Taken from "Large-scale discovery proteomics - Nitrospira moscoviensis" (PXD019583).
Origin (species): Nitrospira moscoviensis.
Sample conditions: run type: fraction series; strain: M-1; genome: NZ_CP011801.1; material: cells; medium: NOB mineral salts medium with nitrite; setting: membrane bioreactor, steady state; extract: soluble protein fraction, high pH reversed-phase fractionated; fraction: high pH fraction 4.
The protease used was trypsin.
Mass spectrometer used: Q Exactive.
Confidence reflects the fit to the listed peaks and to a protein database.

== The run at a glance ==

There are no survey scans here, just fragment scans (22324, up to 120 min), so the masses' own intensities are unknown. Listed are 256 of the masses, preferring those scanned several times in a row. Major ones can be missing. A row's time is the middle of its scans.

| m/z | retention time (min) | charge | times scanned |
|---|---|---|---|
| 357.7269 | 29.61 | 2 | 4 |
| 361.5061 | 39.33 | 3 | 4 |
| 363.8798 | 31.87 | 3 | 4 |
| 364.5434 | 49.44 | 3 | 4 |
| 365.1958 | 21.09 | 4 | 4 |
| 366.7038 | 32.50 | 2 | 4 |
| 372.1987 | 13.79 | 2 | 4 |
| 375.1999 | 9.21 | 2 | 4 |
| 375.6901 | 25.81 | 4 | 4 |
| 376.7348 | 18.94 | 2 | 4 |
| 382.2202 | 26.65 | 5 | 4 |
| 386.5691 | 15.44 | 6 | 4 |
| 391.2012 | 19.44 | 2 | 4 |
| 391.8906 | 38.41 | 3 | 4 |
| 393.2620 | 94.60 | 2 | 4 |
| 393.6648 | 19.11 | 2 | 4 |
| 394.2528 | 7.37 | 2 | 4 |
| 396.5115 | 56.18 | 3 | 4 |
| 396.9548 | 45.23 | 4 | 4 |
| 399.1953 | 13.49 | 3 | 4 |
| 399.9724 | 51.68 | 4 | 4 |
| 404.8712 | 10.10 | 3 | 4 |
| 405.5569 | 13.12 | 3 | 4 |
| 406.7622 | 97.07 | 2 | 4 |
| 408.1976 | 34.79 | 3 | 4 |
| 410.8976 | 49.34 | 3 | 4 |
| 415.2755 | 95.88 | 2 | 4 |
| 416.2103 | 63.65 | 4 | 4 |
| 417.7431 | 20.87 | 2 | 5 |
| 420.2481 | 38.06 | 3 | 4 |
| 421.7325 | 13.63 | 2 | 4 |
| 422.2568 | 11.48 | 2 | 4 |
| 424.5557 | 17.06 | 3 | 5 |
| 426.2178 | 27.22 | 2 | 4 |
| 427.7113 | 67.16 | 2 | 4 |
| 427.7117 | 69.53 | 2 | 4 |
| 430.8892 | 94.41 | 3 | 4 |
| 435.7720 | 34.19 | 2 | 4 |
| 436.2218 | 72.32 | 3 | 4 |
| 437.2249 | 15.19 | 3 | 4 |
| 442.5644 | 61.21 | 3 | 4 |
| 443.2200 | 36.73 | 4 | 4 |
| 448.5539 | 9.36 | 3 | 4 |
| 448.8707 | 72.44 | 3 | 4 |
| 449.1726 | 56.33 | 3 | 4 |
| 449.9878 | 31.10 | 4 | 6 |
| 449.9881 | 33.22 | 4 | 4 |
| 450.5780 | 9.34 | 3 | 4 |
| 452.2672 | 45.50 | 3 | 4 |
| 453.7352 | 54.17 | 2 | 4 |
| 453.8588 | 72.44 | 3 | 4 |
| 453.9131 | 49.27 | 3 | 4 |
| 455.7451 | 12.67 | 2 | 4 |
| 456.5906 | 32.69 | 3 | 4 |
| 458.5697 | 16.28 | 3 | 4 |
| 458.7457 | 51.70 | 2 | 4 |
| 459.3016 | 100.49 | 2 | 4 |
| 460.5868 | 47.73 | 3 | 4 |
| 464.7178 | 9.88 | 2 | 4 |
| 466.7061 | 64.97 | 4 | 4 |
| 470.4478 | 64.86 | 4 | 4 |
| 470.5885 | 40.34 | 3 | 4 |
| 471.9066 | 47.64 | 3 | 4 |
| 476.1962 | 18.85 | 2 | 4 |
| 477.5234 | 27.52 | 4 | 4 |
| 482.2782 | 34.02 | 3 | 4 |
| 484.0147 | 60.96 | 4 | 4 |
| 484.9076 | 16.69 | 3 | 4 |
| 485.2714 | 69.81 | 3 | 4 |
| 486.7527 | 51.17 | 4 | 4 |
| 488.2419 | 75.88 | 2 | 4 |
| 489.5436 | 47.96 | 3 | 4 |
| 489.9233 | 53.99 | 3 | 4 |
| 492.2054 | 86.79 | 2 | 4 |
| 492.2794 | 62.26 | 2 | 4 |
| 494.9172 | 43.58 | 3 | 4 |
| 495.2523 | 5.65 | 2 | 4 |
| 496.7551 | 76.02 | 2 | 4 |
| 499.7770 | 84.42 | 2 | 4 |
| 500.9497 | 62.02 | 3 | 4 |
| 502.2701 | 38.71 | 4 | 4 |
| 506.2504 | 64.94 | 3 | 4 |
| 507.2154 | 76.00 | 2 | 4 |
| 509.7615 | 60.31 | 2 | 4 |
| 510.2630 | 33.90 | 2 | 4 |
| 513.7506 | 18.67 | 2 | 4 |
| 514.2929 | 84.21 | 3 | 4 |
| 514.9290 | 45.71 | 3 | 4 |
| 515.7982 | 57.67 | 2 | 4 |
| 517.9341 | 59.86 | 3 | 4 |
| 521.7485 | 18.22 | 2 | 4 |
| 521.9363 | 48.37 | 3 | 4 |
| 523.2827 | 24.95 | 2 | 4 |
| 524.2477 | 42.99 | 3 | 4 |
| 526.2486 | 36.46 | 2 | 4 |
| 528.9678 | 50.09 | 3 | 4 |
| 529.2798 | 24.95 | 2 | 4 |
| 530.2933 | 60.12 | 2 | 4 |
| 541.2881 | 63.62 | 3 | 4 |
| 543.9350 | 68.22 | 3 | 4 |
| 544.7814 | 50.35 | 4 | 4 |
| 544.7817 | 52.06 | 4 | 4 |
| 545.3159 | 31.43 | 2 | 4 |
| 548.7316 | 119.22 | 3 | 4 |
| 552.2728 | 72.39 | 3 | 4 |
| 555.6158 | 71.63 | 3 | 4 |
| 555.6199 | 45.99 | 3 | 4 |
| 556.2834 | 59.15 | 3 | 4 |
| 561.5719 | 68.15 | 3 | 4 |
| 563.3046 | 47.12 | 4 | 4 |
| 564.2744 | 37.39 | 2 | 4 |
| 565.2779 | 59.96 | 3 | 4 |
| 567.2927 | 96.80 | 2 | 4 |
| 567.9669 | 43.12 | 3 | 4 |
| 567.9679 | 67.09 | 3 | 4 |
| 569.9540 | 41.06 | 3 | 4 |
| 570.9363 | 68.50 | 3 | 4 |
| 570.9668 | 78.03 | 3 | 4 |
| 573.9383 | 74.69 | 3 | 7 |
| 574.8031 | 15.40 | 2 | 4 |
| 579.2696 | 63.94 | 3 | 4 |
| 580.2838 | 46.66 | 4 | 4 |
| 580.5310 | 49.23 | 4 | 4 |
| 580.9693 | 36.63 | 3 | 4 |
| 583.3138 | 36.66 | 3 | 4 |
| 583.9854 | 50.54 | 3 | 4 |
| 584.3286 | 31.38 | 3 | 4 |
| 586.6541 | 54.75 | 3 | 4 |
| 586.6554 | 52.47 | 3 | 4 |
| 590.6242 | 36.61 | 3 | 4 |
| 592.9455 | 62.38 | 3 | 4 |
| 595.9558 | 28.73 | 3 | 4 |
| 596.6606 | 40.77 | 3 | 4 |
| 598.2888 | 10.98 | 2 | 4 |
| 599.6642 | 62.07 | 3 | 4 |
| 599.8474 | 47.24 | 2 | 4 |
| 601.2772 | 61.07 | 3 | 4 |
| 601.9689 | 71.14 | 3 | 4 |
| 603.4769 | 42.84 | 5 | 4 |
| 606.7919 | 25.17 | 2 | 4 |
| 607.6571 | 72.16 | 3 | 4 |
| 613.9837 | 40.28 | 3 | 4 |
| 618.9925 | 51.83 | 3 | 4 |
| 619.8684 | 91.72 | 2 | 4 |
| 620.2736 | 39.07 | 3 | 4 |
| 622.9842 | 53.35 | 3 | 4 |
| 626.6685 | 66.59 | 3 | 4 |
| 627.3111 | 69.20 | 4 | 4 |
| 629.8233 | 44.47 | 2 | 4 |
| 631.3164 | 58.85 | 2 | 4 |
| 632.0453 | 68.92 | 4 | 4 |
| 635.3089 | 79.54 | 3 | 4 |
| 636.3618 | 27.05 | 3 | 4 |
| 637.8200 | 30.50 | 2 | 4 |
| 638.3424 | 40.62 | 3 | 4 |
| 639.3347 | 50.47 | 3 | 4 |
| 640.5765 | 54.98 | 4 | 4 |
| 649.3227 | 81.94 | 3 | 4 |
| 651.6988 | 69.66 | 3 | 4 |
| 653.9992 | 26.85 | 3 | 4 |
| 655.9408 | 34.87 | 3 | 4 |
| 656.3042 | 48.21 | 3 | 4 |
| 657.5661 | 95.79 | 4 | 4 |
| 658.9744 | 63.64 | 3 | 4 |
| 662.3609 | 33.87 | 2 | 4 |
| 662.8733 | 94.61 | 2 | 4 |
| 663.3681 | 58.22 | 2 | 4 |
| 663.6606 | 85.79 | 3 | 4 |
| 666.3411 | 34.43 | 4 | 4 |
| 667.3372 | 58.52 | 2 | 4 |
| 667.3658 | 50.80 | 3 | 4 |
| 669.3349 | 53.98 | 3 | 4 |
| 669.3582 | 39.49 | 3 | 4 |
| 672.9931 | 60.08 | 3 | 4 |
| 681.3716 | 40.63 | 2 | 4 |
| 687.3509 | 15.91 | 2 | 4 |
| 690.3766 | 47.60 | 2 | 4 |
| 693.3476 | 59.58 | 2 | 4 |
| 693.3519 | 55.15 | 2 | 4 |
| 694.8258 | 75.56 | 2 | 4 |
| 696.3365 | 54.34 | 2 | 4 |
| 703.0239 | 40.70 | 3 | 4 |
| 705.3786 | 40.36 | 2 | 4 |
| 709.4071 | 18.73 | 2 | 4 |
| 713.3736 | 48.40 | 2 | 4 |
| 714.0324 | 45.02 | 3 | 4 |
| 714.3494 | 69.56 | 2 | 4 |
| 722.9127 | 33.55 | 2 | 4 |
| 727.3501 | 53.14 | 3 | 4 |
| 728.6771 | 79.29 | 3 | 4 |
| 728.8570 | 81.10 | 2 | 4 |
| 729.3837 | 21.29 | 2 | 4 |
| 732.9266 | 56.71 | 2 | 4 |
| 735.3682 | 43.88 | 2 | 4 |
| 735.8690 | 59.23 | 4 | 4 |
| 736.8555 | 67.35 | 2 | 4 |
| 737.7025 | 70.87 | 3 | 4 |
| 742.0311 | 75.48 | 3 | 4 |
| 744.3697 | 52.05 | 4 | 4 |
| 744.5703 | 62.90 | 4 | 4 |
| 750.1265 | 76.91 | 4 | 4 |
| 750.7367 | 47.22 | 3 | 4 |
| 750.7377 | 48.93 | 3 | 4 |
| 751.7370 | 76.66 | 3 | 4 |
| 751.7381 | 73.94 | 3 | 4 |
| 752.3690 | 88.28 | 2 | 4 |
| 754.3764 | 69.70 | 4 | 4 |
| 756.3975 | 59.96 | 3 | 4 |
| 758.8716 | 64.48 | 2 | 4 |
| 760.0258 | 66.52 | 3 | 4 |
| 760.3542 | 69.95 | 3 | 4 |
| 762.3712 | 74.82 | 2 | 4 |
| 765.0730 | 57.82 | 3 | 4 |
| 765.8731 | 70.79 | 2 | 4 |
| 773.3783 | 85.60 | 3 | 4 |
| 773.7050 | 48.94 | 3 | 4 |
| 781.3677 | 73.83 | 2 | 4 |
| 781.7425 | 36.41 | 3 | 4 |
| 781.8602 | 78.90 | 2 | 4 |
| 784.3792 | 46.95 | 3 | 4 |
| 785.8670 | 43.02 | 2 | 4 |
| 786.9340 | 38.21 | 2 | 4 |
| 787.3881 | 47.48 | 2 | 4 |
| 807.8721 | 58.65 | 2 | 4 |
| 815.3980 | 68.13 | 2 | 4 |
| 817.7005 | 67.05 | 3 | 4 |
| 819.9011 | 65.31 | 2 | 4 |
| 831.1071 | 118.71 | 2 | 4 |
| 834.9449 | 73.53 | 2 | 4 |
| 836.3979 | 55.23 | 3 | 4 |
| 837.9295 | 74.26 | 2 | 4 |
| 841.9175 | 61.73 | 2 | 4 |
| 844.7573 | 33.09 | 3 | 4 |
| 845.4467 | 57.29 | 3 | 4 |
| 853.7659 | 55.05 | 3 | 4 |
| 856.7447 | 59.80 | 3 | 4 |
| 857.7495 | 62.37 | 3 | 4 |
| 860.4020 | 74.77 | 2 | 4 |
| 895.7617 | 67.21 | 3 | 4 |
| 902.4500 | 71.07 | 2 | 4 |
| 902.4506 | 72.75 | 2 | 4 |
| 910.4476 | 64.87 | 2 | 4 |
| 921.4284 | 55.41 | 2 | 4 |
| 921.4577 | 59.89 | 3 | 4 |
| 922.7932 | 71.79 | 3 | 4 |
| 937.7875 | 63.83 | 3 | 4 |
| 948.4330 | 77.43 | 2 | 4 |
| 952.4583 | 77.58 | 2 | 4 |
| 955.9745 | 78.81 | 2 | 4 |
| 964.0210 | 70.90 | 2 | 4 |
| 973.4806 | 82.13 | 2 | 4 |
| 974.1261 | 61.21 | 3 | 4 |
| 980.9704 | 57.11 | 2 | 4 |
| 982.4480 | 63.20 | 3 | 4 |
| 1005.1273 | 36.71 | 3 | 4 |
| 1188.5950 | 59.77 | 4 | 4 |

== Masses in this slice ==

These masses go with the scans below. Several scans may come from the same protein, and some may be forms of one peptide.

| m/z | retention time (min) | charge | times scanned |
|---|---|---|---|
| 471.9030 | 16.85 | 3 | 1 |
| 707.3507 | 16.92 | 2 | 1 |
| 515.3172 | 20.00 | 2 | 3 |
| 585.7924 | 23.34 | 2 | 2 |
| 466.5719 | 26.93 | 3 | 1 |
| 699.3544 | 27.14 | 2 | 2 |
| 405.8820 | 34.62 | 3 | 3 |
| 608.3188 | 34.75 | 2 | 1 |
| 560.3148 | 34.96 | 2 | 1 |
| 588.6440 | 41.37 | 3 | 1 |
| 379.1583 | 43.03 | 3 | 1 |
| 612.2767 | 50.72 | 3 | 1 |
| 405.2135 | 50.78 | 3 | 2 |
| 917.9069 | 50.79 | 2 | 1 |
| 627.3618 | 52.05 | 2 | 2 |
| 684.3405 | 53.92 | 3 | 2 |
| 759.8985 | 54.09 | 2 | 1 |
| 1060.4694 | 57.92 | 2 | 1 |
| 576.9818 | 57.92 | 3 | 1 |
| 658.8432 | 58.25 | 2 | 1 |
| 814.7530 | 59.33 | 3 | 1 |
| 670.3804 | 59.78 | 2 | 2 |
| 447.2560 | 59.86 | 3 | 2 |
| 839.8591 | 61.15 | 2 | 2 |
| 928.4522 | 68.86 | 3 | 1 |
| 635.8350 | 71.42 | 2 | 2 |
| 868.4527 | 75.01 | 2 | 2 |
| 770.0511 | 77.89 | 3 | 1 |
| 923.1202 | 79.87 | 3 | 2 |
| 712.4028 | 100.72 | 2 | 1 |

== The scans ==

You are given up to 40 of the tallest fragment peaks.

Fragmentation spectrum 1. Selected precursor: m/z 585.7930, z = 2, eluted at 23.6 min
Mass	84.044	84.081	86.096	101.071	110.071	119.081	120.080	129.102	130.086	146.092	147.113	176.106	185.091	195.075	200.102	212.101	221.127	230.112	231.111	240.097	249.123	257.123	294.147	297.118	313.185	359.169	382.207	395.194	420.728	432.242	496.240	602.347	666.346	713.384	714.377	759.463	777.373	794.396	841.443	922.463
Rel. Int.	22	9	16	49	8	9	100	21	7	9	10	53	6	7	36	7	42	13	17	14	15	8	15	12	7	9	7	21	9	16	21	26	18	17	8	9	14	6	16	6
Peptide call: FTQQGLTTM(ox)K, probability 0.99
Peak labels: 84.04 = imm(Q-17) | 84.08 = imm(K-17) | 86.10 = imm(L/I) | 101.07 = imm(Q) | 120.08 = imm(F) | 129.10 = y(1)-18 | 130.09 = y(1)-17 | 147.11 = y(1) | 212.10 = int TQ-18 | 221.13 = a(2) | 230.11 = int TQ | 231.11 = b(2)-18 | 249.12 = b(2) | 257.12 = int QQ | 294.15 = y(2) | 359.17 = b(3)-18 | 395.19 = y(3) | 432.24 = y(4)-64 | 496.24 = y(4) | 602.35 = y(6)-64 | 666.35 = y(6) | 777.37 = y(7)-17 | 794.40 = y(7) | 922.46 = y(8)

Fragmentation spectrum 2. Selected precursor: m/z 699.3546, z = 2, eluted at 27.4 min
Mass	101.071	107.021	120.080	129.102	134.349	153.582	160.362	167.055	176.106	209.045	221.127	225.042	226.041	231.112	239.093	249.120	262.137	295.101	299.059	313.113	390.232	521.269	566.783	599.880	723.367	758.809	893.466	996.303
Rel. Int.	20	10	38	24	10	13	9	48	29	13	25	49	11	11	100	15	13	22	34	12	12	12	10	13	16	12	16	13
Against scan 1, the neutral mass is about 227.12 Da heavier. Recurring here: scan 1's b(2). Moved by the same mass: that scan's y(2) to 521.27 (y(4) here), y(4) to 723.37 (y(6) here), y(6) to 893.47 (y(8) here).
Peptide call: FTQQGLTTMKDK, probability 0.99
Peak labels: 101.07 = imm(Q) | 120.08 = imm(F) | 129.10 = y(1)-18 | 221.13 = a(2) | 231.11 = b(2)-18 | 249.12 = b(2) | 262.14 = y(2) | 390.23 = y(3) | 521.27 = y(4) | 566.78 = y(10)-17^2+ | 723.37 = y(6) | 893.47 = y(8)

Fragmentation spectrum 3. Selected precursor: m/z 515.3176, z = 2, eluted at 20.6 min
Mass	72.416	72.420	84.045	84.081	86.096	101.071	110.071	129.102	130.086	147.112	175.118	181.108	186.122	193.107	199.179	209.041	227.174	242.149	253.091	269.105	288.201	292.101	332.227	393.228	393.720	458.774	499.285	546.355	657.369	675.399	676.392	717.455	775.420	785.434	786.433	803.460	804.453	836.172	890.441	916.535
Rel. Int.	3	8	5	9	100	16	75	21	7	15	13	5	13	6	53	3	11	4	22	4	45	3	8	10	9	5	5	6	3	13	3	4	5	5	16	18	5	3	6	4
Peptide call: LLQETLGKK, probability 0.99
Peak labels: 84.05 = imm(E-18) | 84.08 = imm(K-17) | 86.10 = imm(L/I) | 101.07 = imm(Q) | 129.10 = y(1)-18 | 130.09 = y(1)-17 | 147.11 = y(1) | 186.12 = int GK | 199.18 = a(2) | 227.17 = b(2) | 242.15 = int LQ | 332.23 = y(3) | 393.23 = y(7)-18^2+ | 393.72 = y(7)-17^2+ | 458.77 = y(8)^2+ | 546.36 = y(5) | 675.40 = y(6) | 786.43 = y(7)-17 | 803.46 = y(7) | 916.54 = y(8)

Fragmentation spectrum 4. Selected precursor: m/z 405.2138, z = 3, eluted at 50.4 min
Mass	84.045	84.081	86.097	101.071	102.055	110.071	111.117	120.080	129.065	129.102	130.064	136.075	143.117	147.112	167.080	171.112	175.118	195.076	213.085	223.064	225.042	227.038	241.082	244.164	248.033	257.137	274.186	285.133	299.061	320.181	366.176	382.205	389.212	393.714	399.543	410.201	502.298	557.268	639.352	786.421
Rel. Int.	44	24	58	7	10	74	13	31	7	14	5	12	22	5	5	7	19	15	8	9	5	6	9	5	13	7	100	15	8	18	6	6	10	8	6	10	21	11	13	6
Peptide call: QEGIFHIDVR, probability 0.99
Peak labels: 84.05 = imm(E-18) | 86.10 = imm(L/I) | 101.07 = a(1) | 102.06 = imm(E) | 110.07 = imm(H) | 120.08 = imm(F) | 143.12 = int GI-28 | 171.11 = int GI | 175.12 = y(1) | 241.08 = b(2)-17 | 257.14 = int FH-28 | 274.19 = y(2) | 285.13 = int FH | 320.18 = y(5)^2+ | 366.18 = int HID | 389.21 = y(3) | 393.71 = y(6)^2+ | 399.54 = parent-17^3+ | 410.20 = b(4)-18 | 502.30 = y(4) | 557.27 = b(5)-18 | 639.35 = y(5) | 786.42 = y(6)

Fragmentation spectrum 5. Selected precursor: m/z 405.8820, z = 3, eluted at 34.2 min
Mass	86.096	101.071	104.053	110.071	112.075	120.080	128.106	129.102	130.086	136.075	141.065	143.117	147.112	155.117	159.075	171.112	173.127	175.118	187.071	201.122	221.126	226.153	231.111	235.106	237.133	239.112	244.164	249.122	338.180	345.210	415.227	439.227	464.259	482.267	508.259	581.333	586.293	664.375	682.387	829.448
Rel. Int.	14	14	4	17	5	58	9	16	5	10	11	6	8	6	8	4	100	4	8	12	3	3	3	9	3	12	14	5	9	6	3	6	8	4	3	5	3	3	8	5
Peptide call: TVADFTVHTPK, probability 0.99
Peak labels: 110.07 = imm(H) | 120.08 = imm(F) | 129.10 = y(1)-18 | 130.09 = y(1)-17 | 143.12 = int VA-28 | 147.11 = y(1) | 159.08 = int AD-28 | 171.11 = int VA | 173.13 = a(2) | 187.07 = int AD | 201.12 = b(2) | 221.13 = int FT-28 | 226.15 = y(2)-18 | 231.11 = int FT-18 | 237.13 = int VH | 239.11 = int HT | 244.16 = y(2) | 249.12 = int FT | 338.18 = int TVH | 345.21 = y(3) | 415.23 = y(7)^2+ | 439.23 = int TVHT | 464.26 = y(4)-18 | 482.27 = y(4) | 508.26 = y(9)^2+ | 581.33 = y(5) | 664.38 = y(6)-18 | 682.39 = y(6) | 829.45 = y(7)

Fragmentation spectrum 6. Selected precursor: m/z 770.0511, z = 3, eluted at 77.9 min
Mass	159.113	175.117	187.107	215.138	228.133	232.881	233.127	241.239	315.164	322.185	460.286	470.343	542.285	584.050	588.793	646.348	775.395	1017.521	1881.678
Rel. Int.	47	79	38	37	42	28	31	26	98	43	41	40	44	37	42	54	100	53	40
Peptide call: SVQVQQPYLTM(ox)EIEGETLAR, probability 0.90
Peak labels: 159.11 = a(2) | 175.12 = y(1) | 187.11 = b(2) | 215.14 = int LT | 228.13 = int VQ | 315.16 = b(3) | 460.29 = y(4) | 542.29 = b(5) | 646.35 = y(6) | 775.40 = y(7) | 1017.52 = y(9)

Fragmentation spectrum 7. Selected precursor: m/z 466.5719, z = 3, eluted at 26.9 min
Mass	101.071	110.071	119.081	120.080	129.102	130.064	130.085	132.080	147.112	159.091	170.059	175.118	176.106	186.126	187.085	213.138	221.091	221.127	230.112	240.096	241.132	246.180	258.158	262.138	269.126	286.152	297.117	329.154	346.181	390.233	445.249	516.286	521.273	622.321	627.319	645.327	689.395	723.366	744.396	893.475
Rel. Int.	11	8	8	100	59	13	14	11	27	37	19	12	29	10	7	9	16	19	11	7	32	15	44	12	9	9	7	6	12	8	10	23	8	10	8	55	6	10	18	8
Same neutral mass as scan 2, in a different charge state and at about the same time. Shared peaks include scan 2's y(2), y(3), y(4), y(6) and y(8).
Peptide call: FTQQGLTTMKDK, probability 0.99
Peak labels: 101.07 = imm(Q) | 120.08 = imm(F) | 129.10 = y(1)-18 | 130.09 = y(1)-17 | 147.11 = y(1) | 221.13 = a(2) | 262.14 = y(2) | 390.23 = y(3) | 521.27 = y(4) | 622.32 = y(5) | 723.37 = y(6) | 893.48 = y(8)

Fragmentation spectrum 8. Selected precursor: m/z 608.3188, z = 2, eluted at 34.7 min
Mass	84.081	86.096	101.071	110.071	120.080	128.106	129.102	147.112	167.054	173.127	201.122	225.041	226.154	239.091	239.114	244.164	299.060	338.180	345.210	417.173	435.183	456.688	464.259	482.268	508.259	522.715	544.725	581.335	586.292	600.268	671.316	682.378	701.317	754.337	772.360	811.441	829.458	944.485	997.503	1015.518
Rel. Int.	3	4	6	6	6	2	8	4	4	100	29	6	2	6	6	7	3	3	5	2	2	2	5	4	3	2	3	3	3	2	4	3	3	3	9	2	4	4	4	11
Same neutral mass as scan 5, in a different charge state. Shared peaks include scan 5's y(1), y(2), y(3), y(4), y(5), y(6), y(7) and y(9)^2+.
Peptide call: TVADFTVHTPK, probability 0.99
Peak labels: 84.08 = imm(K-17) | 110.07 = imm(H) | 120.08 = imm(F) | 129.10 = y(1)-18 | 147.11 = y(1) | 173.13 = a(2) | 201.12 = b(2) | 226.15 = y(2)-18 | 239.11 = int HT | 244.16 = y(2) | 338.18 = int TVH | 345.21 = y(3) | 435.18 = int ADFT | 464.26 = y(4)-18 | 482.27 = y(4) | 508.26 = y(9)^2+ | 581.34 = y(5) | 682.38 = y(6) | 811.44 = y(7)-18 | 829.46 = y(7) | 944.49 = y(8) | 997.50 = y(9)-18 | 1015.52 = y(9)

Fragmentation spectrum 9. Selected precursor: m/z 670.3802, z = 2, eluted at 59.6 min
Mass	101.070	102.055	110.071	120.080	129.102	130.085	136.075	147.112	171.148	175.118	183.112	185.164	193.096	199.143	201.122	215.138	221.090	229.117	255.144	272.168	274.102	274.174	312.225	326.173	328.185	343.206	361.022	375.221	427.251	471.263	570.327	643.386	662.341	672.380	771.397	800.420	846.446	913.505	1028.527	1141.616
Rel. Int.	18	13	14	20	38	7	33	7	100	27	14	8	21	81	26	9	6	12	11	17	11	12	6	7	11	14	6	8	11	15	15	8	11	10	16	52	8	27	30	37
Peptide call: VVLDIETVQAPR, probability 0.99
Peak labels: 101.07 = imm(Q) | 102.06 = imm(E) | 171.15 = a(2) | 175.12 = y(1) | 183.11 = int TV-18 | 199.14 = b(2) | 201.12 = int TV | 229.12 = int LD | 255.14 = y(2)-17 | 272.17 = y(2) | 312.23 = b(3) | 328.19 = int VLD | 343.21 = y(3) | 427.25 = b(4) | 471.26 = y(4) | 570.33 = y(5) | 800.42 = y(7) | 913.51 = y(8) | 1028.53 = y(9) | 1141.62 = y(10)

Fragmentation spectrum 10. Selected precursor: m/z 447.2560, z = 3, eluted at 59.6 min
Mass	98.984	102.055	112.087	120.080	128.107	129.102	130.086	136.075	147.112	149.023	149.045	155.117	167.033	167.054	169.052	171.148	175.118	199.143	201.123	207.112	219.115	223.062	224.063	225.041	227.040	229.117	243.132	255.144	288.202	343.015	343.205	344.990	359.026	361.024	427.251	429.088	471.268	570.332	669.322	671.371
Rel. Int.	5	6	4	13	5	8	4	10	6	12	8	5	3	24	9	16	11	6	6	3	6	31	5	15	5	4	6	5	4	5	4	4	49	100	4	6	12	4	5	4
The same neutral mass as scan 9, in a different charge state and at about the same time. The peaks in common include scan 9's b(2), b(4), y(1), y(3), y(4) and y(5).
Peptide call: VVLDIETVQAPR, probability 0.90
Peak labels: 102.06 = imm(E) | 112.09 = imm(R-17) | 171.15 = a(2) | 175.12 = y(1) | 199.14 = b(2) | 255.14 = y(2)-17 | 343.21 = y(3) | 427.25 = b(4) | 471.27 = y(4) | 570.33 = y(5) | 671.37 = y(6)

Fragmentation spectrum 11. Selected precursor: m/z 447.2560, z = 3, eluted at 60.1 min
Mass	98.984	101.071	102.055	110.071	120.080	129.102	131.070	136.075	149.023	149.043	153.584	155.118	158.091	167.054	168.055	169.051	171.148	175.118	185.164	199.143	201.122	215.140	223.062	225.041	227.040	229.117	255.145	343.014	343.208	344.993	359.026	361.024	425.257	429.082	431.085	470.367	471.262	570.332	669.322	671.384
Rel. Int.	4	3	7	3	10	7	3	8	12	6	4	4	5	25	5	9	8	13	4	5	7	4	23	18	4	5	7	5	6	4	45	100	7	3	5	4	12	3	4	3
Same precursor as scan 10 and at about the same time. The peaks in common include scan 10's b(2), y(1), y(3), y(4), y(5) and y(6).
Peptide call: VVLDIETVQAPR, probability 0.99
Peak labels: 101.07 = imm(Q) | 102.06 = imm(E) | 158.09 = y(1)-17 | 171.15 = a(2) | 175.12 = y(1) | 199.14 = b(2) | 255.15 = y(2)-17 | 343.21 = y(3) | 471.26 = y(4) | 570.33 = y(5) | 671.38 = y(6)

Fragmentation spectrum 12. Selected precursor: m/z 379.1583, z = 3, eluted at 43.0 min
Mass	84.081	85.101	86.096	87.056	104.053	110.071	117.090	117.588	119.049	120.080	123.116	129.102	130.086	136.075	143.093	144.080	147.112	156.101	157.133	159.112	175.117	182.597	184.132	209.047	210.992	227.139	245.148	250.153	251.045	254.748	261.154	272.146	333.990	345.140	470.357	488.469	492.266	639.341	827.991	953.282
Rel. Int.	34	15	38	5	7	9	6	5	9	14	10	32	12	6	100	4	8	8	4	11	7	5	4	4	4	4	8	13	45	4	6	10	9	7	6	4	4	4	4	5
Peptide call: unidentified

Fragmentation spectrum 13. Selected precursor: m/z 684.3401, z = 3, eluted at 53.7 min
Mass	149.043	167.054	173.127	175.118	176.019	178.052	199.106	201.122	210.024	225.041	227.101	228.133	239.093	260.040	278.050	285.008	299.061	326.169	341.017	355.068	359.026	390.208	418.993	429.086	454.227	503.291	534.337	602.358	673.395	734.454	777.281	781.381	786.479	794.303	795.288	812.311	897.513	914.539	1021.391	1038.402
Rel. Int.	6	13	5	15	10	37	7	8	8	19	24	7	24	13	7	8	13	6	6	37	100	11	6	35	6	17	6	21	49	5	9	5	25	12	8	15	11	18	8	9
Peptide call: QHEADSGSPEVQIAVLTNR, probability 0.99
Peak labels: 175.12 = y(1) | 326.17 = int PEV | 390.21 = y(3) | 454.23 = int PEVQ | 503.29 = y(4) | 602.36 = y(5) | 673.40 = y(6) | 786.48 = y(7) | 794.30 = b(8)-18 | 795.29 = b(8)-17 | 812.31 = b(8) | 897.51 = y(8)-17 | 914.54 = y(8) | 1038.40 = b(10)

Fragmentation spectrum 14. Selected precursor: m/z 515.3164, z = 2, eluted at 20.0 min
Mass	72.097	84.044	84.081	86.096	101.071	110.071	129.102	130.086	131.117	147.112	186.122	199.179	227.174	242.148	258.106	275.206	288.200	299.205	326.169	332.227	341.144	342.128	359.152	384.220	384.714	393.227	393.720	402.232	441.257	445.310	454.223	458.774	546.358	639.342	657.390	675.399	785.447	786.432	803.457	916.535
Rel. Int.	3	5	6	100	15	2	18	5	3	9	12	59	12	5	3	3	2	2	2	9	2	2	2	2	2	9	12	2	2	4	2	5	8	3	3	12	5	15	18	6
The same precursor as scan 3. The peaks in common include that scan's b(2), y(1), y(3), y(5), y(6), y(7), y(8) and y(8)^2+.
Peptide call: LLQETLGKK, probability 0.99
Peak labels: 84.04 = imm(E-18) | 84.08 = imm(K-17) | 86.10 = imm(L/I) | 101.07 = imm(Q) | 129.10 = y(1)-18 | 130.09 = y(1)-17 | 147.11 = y(1) | 186.12 = int GK | 199.18 = a(2) | 227.17 = b(2) | 242.15 = int LQ | 258.11 = int QE | 275.21 = y(2) | 299.21 = int LGK | 332.23 = y(3) | 341.14 = int QET-18 | 359.15 = int QET | 393.23 = y(7)-18^2+ | 393.72 = y(7)-17^2+ | 402.23 = y(7)^2+ | 445.31 = y(4) | 458.77 = y(8)^2+ | 546.36 = y(5) | 657.39 = y(6)-18 | 675.40 = y(6) | 785.45 = y(7)-18 | 786.43 = y(7)-17 | 803.46 = y(7) | 916.54 = y(8)

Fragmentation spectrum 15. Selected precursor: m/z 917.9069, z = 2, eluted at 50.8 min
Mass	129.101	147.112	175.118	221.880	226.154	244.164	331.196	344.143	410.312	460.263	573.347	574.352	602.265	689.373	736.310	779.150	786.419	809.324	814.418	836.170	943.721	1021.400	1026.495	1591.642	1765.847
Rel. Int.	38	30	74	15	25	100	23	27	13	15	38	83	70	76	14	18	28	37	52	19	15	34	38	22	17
Peptide call: RGSWDVLPDGTC(cam)C(cam)SPK, probability 0.90
Peak labels: 129.10 = y(1)-18 | 147.11 = y(1) | 226.15 = y(2)-18 | 244.16 = y(2) | 331.20 = y(3) | 602.27 = b(5) | 786.42 = a(7) | 809.32 = y(7) | 814.42 = b(7) | 1021.40 = y(9) | 1026.50 = b(9) | 1591.64 = b(14)

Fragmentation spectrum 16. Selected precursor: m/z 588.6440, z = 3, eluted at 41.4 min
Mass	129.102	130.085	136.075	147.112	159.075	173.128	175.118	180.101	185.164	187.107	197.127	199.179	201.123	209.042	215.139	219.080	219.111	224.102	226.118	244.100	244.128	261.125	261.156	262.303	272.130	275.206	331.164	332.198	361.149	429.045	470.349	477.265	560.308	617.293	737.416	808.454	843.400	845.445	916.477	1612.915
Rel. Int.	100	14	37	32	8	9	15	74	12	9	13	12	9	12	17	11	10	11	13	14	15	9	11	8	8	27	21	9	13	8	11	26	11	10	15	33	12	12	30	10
Peptide call: SGKDQQQALAFLSDKK, probability 0.90
Peak labels: 129.10 = y(1)-18 | 130.09 = y(1)-17 | 147.11 = y(1) | 187.11 = y(3)-17^2+ | 275.21 = y(2) | 332.20 = int LAF | 477.27 = y(4) | 737.42 = y(6) | 808.45 = y(7) | 843.40 = b(8)

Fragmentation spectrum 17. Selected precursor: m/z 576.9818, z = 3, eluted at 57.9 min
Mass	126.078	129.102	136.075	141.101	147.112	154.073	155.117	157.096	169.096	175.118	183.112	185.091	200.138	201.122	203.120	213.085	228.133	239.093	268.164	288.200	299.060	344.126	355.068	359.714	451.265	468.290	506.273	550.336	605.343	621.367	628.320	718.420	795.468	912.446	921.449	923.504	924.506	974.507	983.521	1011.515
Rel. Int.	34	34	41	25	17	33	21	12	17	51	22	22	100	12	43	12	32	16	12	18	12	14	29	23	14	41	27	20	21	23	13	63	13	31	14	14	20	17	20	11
Peptide call: GENRVEIGGVPAVIYR, probability 0.90
Peak labels: 136.08 = imm(Y) | 175.12 = y(1) | 228.13 = int IGG | 268.16 = int VPA | 359.71 = y(6)^2+ | 451.27 = y(3) | 550.34 = y(4) | 621.37 = y(5) | 718.42 = y(6) | 912.45 = b(9) | 983.52 = a(10) | 1011.52 = b(10)

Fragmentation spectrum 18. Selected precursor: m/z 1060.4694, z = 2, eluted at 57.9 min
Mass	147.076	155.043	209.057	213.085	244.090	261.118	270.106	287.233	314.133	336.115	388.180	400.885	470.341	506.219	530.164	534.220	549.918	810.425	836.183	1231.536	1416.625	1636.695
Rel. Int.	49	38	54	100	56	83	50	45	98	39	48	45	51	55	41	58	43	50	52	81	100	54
Peptide call: GLPDTGYWNNNRPDASTNQ, probability 0.60
Peak labels: 147.08 = y(1) | 244.09 = y(2)-17 | 261.12 = y(2) | 314.13 = int PDT | 534.22 = int PDTGY | 1416.63 = y(12) | 1636.70 = y(14)

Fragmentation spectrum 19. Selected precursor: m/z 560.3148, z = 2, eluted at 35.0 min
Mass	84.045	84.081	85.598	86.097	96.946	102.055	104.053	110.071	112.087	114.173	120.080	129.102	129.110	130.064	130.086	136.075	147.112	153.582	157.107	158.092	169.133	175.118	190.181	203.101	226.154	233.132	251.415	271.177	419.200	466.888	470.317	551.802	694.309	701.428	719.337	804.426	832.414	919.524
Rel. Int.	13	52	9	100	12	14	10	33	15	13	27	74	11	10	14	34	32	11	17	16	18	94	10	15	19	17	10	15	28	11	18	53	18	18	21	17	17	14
Peptide call: RFDQTALIR, probability 0.90
Peak labels: 84.05 = imm(Q-17) | 86.10 = imm(L/I) | 112.09 = imm(R-17) | 120.08 = imm(F) | 157.11 = y(1)-18 | 158.09 = y(1)-17 | 175.12 = y(1) | 271.18 = y(2)-17 | 419.20 = b(3) | 551.80 = parent-17^2+ | 701.43 = y(6) | 719.34 = b(6)

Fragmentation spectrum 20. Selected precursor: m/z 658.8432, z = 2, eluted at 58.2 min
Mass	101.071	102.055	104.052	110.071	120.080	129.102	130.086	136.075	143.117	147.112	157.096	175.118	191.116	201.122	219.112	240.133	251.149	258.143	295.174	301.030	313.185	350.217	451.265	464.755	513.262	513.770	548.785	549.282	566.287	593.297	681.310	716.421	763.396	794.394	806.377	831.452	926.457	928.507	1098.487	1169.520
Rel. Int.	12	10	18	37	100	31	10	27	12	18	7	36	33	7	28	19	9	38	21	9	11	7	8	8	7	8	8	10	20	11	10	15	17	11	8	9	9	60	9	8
Peptide call: VGTMPDESILVR, probability 0.99
Peak labels: 102.06 = imm(E) | 104.05 = imm(M) | 129.10 = a(2) | 157.10 = b(2) | 175.12 = y(1) | 240.13 = b(3)-18 | 258.14 = b(3) | 464.76 = y(8)^2+ | 716.42 = y(6) | 831.45 = y(7) | 928.51 = y(8)

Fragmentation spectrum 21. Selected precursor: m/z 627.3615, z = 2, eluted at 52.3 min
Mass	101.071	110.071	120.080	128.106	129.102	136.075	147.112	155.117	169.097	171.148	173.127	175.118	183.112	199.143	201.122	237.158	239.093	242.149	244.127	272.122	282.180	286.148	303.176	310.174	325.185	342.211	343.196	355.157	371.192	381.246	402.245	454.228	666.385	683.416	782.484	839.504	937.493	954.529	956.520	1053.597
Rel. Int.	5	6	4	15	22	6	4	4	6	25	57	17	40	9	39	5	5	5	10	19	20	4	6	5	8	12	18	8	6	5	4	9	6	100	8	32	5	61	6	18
Peptide call: VTVN(deam)GVPALVQR, probability 0.99
Peak labels: 101.07 = imm(Q) | 169.10 = int PA | 173.13 = a(2) | 175.12 = y(1) | 183.11 = b(2)-18 | 201.12 = b(2) | 272.12 = int VN(deam)G | 282.18 = b(3)-18 | 286.15 = y(2)-17 | 303.18 = y(2) | 325.19 = int GVPA | 342.21 = y(6)^2+ | 371.19 = int VN(deam)GV | 381.25 = int VPAL | 402.25 = y(3) | 454.23 = b(5)-18 | 666.39 = y(6)-17 | 683.42 = y(6) | 782.48 = y(7) | 839.50 = y(8) | 954.53 = y(9) | 1053.60 = y(10)

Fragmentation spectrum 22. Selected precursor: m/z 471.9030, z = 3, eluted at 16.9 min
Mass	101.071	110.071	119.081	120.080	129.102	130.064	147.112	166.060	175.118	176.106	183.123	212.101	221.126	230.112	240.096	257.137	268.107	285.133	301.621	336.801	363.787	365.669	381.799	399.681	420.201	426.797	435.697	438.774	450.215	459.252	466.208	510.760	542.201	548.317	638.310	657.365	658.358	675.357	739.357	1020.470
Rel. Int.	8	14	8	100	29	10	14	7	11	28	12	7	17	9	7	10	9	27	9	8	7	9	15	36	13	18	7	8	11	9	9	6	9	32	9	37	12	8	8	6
Against scan 7, the neutral mass is about 15.99 Da heavier. Recurring here: that scan's y(1). Shifted by that mass: scan 7's y(5) to 638.31, y(6) to 739.36.
Peptide call: FTQQGLTTM(ox)KDK, probability 0.90
Peak labels: 101.07 = imm(Q) | 120.08 = imm(F) | 129.10 = y(1)-18 | 147.11 = y(1) | 221.13 = a(2) | 510.76 = y(9)-17^2+ | 638.31 = y(5) | 675.36 = b(6) | 739.36 = y(6)

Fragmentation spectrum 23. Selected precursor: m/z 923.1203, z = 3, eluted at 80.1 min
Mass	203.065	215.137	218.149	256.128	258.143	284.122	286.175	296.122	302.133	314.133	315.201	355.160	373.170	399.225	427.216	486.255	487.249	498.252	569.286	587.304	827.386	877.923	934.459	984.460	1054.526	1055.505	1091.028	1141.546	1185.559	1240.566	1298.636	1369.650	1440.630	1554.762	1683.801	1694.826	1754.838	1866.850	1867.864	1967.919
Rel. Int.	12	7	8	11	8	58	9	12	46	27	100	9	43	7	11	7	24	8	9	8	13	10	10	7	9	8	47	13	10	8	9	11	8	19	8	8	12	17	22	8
Peptide call: DSVALTPSEIAEGQALMARPQDGDPAK, probability 0.99
Peak labels: 203.07 = b(2) | 215.14 = int LT | 218.15 = y(2) | 258.14 = int SVA | 284.12 = b(3)-18 | 286.18 = int ALT | 296.12 = int PSE-18 | 302.13 = b(3) | 314.13 = int PSE | 315.20 = y(3) | 355.16 = b(4)-18 | 373.17 = b(4) | 399.23 = int LTPS | 427.22 = int PSEI | 486.26 = b(5) | 487.25 = y(5) | 498.25 = int PSEIA | 569.29 = b(6)-18 | 587.30 = b(6) | 827.39 = y(8) | 877.92 = y(17)^2+ | 934.46 = y(18)^2+ | 1054.53 = y(10) | 1091.03 = y(21)^2+ | 1141.55 = y(22)^2+ | 1185.56 = y(11) | 1298.64 = y(12) | 1554.76 = y(15) | 1683.80 = y(16) | 1754.84 = y(17)

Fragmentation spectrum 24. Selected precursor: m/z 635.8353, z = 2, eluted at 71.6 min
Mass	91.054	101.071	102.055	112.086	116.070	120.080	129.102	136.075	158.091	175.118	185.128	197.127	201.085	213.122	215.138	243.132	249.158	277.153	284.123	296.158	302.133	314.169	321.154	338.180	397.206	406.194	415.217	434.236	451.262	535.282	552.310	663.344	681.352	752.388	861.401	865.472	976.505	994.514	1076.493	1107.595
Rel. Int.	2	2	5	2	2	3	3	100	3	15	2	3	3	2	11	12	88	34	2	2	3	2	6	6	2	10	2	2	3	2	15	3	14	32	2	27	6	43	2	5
Peptide call: YLELAETLYR, probability 0.99
Peak labels: 102.06 = imm(E) | 112.09 = imm(R-17) | 136.08 = imm(Y) | 158.09 = y(1)-17 | 175.12 = y(1) | 185.13 = int LA | 197.13 = int TL-18 | 201.09 = int AE | 215.14 = int TL | 243.13 = int LE | 249.16 = a(2) | 277.15 = b(2) | 284.12 = int AET-18 | 296.16 = int ELA-18 | 302.13 = int AET | 314.17 = int ELA | 321.15 = y(2)-17 | 338.18 = y(2) | 406.19 = b(3) | 415.22 = int LAET | 434.24 = y(3)-17 | 451.26 = y(3) | 535.28 = y(4)-17 | 552.31 = y(4) | 663.34 = y(5)-18 | 681.35 = y(5) | 752.39 = y(6) | 865.47 = y(7) | 976.51 = y(8)-18 | 994.51 = y(8) | 1107.60 = y(9)

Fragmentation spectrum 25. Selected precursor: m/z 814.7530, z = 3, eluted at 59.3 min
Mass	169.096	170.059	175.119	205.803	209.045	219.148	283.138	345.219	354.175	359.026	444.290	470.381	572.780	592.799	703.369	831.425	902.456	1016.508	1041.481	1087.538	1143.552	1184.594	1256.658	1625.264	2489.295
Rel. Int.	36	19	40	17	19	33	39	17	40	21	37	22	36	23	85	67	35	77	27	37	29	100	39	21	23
Peptide call: WKDDKIEVEIPANAQSGDVAVR isolated at M+2, probability 0.90
Peak labels: 169.10 = int PA | 175.12 = y(1) | 283.14 = int PAN | 345.22 = y(3) | 354.18 = int PANA | 444.29 = y(4) | 592.80 = y(12)^2+ | 703.37 = y(7) | 831.43 = y(8) | 902.46 = y(9) | 1016.51 = y(10) | 1087.54 = y(11) | 1143.55 = b(9) | 1184.59 = y(12) | 1256.66 = b(10)

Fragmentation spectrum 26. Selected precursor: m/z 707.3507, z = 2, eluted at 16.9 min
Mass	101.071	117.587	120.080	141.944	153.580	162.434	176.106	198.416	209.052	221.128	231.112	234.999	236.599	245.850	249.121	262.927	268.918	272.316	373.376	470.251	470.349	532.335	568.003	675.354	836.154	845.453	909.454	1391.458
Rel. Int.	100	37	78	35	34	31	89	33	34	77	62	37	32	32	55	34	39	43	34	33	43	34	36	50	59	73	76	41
Peptide call: FTQQGLTTM(ox)KDK, probability 0.90
Peak labels: 101.07 = imm(Q) | 120.08 = imm(F) | 221.13 = a(2) | 231.11 = b(2)-18 | 249.12 = b(2) | 675.35 = b(6) | 909.45 = y(8)

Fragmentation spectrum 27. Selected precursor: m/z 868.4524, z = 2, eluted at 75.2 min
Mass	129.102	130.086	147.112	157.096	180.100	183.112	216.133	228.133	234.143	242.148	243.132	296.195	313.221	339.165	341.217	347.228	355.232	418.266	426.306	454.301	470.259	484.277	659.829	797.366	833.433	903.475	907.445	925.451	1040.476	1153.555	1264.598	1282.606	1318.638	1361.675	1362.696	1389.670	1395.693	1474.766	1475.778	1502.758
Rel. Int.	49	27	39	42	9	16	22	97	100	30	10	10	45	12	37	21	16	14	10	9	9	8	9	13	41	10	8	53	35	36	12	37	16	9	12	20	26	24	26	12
Peptide call: unknown

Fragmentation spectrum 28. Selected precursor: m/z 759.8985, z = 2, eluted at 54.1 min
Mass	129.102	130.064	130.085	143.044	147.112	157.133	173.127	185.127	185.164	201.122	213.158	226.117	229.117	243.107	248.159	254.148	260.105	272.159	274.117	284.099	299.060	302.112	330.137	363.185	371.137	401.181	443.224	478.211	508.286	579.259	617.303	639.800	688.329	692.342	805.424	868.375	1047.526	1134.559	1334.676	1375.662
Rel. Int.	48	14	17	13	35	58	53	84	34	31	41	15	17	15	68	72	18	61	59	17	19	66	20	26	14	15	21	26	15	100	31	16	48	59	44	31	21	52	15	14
Peptide call: LASLSNQLITDDTK, probability 0.99
Peak labels: 129.10 = y(1)-18 | 130.09 = y(1)-17 | 147.11 = y(1) | 157.13 = a(2) | 173.13 = int SL-28 | 185.13 = b(2) | 201.12 = int SL | 243.11 = int NQ | 248.16 = y(2) | 254.15 = b(3)-18 | 272.16 = b(3) | 330.14 = int SNQ | 363.19 = y(3) | 443.22 = int LSNQ | 478.21 = y(4) | 579.26 = y(5) | 692.34 = y(6) | 805.42 = y(7) | 1047.53 = y(9) | 1134.56 = y(10) | 1334.68 = y(12)

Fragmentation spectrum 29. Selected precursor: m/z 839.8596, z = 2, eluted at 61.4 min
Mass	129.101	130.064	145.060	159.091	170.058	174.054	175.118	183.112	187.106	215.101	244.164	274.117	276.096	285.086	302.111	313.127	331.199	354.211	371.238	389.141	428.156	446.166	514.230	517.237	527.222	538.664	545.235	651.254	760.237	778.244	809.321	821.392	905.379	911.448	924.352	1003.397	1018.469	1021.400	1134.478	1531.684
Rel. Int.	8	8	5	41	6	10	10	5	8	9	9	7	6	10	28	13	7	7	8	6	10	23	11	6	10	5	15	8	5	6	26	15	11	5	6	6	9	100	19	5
Compared with scan 15, this peptide measures about 156.09 Da lighter. Shared peaks include that scan's y(2), y(3), y(7) and y(9). Moved by the same mass: scan 15's b(5) to 446.17 (b(4) here).
Peptide call: GSWDVLPDGTC(cam)C(cam)SPK, probability 0.99
Peak labels: 129.10 = y(1)-18 | 145.06 = b(2) | 159.09 = imm(W) | 187.11 = int DV-28 | 215.10 = int DV | 244.16 = y(2) | 274.12 = int SW | 302.11 = int WD | 313.13 = b(3)-18 | 331.20 = y(3) | 389.14 = int SWD | 428.16 = b(4)-18 | 446.17 = b(4) | 517.24 = a(5) | 527.22 = b(5)-18 | 545.24 = b(5) | 651.25 = y(5) | 809.32 = y(7) | 924.35 = y(8) | 1003.40 = y(9)-18 | 1021.40 = y(9) | 1134.48 = y(10)

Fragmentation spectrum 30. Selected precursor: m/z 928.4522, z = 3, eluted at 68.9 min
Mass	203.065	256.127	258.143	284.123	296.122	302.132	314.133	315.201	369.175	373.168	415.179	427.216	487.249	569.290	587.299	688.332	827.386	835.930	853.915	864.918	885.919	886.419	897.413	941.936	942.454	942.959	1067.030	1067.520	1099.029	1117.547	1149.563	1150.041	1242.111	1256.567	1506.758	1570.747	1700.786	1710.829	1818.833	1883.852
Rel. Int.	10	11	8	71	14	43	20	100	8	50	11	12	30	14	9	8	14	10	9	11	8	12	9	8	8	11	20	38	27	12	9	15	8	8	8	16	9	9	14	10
Relative to scan 23, the neutral mass is about 16.00 Da heavier. Recurring here: that scan's b(2), b(3), b(4), b(6), y(3), y(5) and y(8). Moved by the same mass, divided by the ion's charge: scan 23's y(15) to 1570.75, y(17)^2+ to 885.92, y(18)^2+ to 942.45, y(21)^2+ to 1099.03, y(22)^2+ to 1149.56.
Peptide call: DSVALTPSEIAEGQALM(ox)ARPQDGDPAK, probability 0.90
Peak labels: 203.07 = b(2) | 258.14 = int SVA | 284.12 = b(3)-18 | 296.12 = int PSE-18 | 302.13 = b(3) | 314.13 = int PSE | 315.20 = y(3) | 373.17 = b(4) | 415.18 = int TPSE | 427.22 = int PSEI | 487.25 = y(5) | 569.29 = b(6)-18 | 587.30 = b(6) | 827.39 = y(8) | 853.92 = y(17)-64^2+ | 885.92 = y(17)^2+ | 886.42 = y(17)^2+ M+1 | 942.45 = y(18)^2+ | 942.96 = y(18)^2+ M+1 | 1067.03 = y(21)-64^2+ | 1099.03 = y(21)^2+ | 1117.55 = y(22)-64^2+ | 1149.56 = y(22)^2+ | 1506.76 = y(15)-64 | 1570.75 = y(15)

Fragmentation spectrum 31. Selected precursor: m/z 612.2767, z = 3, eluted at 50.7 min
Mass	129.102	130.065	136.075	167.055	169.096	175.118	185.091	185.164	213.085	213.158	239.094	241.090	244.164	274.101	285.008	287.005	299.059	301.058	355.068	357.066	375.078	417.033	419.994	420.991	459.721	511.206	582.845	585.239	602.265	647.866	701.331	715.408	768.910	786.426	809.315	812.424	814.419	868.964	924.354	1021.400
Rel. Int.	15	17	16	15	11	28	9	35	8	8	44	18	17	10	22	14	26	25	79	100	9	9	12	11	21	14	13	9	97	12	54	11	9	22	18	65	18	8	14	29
Same neutral mass as scan 15, at another charge and at about the same time. Shared peaks include scan 15's b(5), b(7), y(2), y(7) and y(9).
Peptide call: RGSWDVLPDGTC(cam)C(cam)SPK, probability 0.90
Peak labels: 129.10 = y(1)-18 | 244.16 = y(2) | 274.10 = int DGT | 511.21 = y(9)^2+ | 585.24 = b(5)-17 | 602.27 = b(5) | 701.33 = b(6) | 786.43 = a(7) | 809.32 = y(7) | 814.42 = b(7) | 924.35 = y(8) | 1021.40 = y(9)

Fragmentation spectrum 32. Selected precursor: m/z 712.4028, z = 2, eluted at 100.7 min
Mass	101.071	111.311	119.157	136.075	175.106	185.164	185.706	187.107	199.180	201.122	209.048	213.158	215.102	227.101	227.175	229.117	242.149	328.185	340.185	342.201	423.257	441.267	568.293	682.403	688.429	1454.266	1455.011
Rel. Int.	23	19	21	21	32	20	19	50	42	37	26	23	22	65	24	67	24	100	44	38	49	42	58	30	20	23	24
Peptide call: EVVLLQPELIDVG, probability 0.90
Peak labels: 101.07 = imm(Q) | 175.11 = y(2) | 201.12 = a(2) | 229.12 = b(2) | 328.19 = b(3) | 340.19 = int PEL | 342.20 = int LID | 423.26 = b(4)-18 | 441.27 = b(4) | 568.29 = int PELID | 682.40 = b(6)

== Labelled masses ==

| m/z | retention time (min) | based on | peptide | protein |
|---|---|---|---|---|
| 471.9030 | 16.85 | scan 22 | FTQQGLTTM(ox)KDK | GYD family protein (A0A0K2G7B1) |
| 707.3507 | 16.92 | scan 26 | FTQQGLTTM(ox)KDK | GYD family protein (A0A0K2G7B1) |
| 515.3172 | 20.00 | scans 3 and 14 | LLQETLGKK | GYD family protein (A0A0K2G7B1) |
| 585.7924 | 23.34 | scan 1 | FTQQGLTTM(ox)K | GYD family protein (A0A0K2G7B1) |
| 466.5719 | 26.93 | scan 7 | FTQQGLTTMKDK | GYD family protein (A0A0K2G7B1) |
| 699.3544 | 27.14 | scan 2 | FTQQGLTTMKDK | GYD family protein (A0A0K2G7B1) |
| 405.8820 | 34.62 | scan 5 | TVADFTVHTPK | IPT/TIG domain-containing protein (A0A0K2GD69) |
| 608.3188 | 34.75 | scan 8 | TVADFTVHTPK | IPT/TIG domain-containing protein (A0A0K2GD69) |
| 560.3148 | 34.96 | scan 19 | RFDQTALIR | Putative (Glutamate-ammonia-ligase) adenylyltransferase, subunit A (Modular protein) (A0A0K2GAU2) |
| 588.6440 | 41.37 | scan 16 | SGKDQQQALAFLSDKK | Putative (Glutamate-ammonia-ligase) adenylyltransferase, subunit A (Modular protein) (A0A0K2GAU2) |
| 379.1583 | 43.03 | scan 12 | no label | - |
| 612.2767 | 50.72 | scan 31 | RGSWDVLPDGTC(cam)C(cam)SPK | IPT/TIG domain-containing protein (A0A0K2GD69) |
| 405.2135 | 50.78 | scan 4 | QEGIFHIDVR | Putative (Glutamate-ammonia-ligase) adenylyltransferase, subunit A (Modular protein) (A0A0K2GAU2) |
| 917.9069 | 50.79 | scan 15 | RGSWDVLPDGTC(cam)C(cam)SPK | IPT/TIG domain-containing protein (A0A0K2GD69) |
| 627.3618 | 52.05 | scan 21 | VTVN(deam)GVPALVQR | IPT/TIG domain-containing protein (A0A0K2GD69) |
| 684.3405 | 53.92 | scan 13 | QHEADSGSPEVQIAVLTNR | rpsO |
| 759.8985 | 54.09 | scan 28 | LASLSNQLITDDTK | HTH HARE-type domain-containing protein (A0A0K2G697) |
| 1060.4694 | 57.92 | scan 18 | GLPDTGYWNNNRPDASTNQ (uncertain) | IPT/TIG domain-containing protein (A0A0K2GD69), if the peptide is right |
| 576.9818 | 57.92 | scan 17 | GENRVEIGGVPAVIYR | IPT/TIG domain-containing protein (A0A0K2GD69) |
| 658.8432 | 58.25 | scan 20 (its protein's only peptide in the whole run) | VGTMPDESILVR | Phospholipase/carboxylesterase/thioesterase domain-containing protein (A0A0K2GF54) (rests on one peptide) |
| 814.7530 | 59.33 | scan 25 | WKDDKIEVEIPANAQSGDVAVR isolated at M+2 | IPT/TIG domain-containing protein (A0A0K2GD69) |
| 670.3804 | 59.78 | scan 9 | VVLDIETVQAPR | Predicted 3'-5' exonuclease PolB-like domain-containing protein (A0A0K2GCQ3) |
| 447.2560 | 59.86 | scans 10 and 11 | VVLDIETVQAPR | Predicted 3'-5' exonuclease PolB-like domain-containing protein (A0A0K2GCQ3) |
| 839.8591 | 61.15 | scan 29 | GSWDVLPDGTC(cam)C(cam)SPK | IPT/TIG domain-containing protein (A0A0K2GD69) |
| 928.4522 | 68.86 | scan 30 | DSVALTPSEIAEGQALM(ox)ARPQDGDPAK | Putative Peptidyl-prolyl cis-trans isomerase D (A0A0K2G8J9) |
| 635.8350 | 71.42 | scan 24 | YLELAETLYR | HTH HARE-type domain-containing protein (A0A0K2G697) |
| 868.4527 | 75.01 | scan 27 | no label | - |
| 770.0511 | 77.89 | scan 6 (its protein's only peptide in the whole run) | SVQVQQPYLTM(ox)EIEGETLAR | Precorrin-3B C(17)-methyltransferase (A0A0K2GAY4) (rests on one peptide) |
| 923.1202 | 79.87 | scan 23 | DSVALTPSEIAEGQALMARPQDGDPAK | Putative Peptidyl-prolyl cis-trans isomerase D (A0A0K2G8J9) |
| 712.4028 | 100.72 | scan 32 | EVVLLQPELIDVG | Predicted 3'-5' exonuclease PolB-like domain-containing protein (A0A0K2GCQ3) |

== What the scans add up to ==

- Scans 1, 2, 3, 7, 14, 22 and 26: 3 peptides of GYD family protein (NITMOv2_0430, A0A0K2G7B1). These scans cover residues 10-21 and 93-101 of its 101 residues.
- Scans 4, 16 and 19: 3 peptides of Putative (Glutamate-ammonia-ligase) adenylyltransferase, subunit A (Modular protein) (NITMOv2_1289, A0A0K2GAU2). These scans cover residues 41-49, 316-331 and 522-531 of its 751 residues.
- Scans 5, 8, 15, 17, 21, 25, 29 and 31: 6 peptides of IPT/TIG domain-containing protein (NITMOv2_2480, A0A0K2GD69). These scans cover residues 59-70, 161-182, 284-294, 335-350 and 519-534 of its 568 residues. Scan 18 may belong here too.
- Scans 9, 10, 11 and 32: 2 peptides of Predicted 3'-5' exonuclease PolB-like domain-containing protein (NITMOv2_2313, A0A0K2GCQ3). These scans cover residues 3-14 and 225-237 of its 237 residues.
- Scans 24 and 28: 2 peptides of HTH HARE-type domain-containing protein (NITMOv2_0042, A0A0K2G697). These scans cover residues 42-51 and 59-72 of its 170 residues.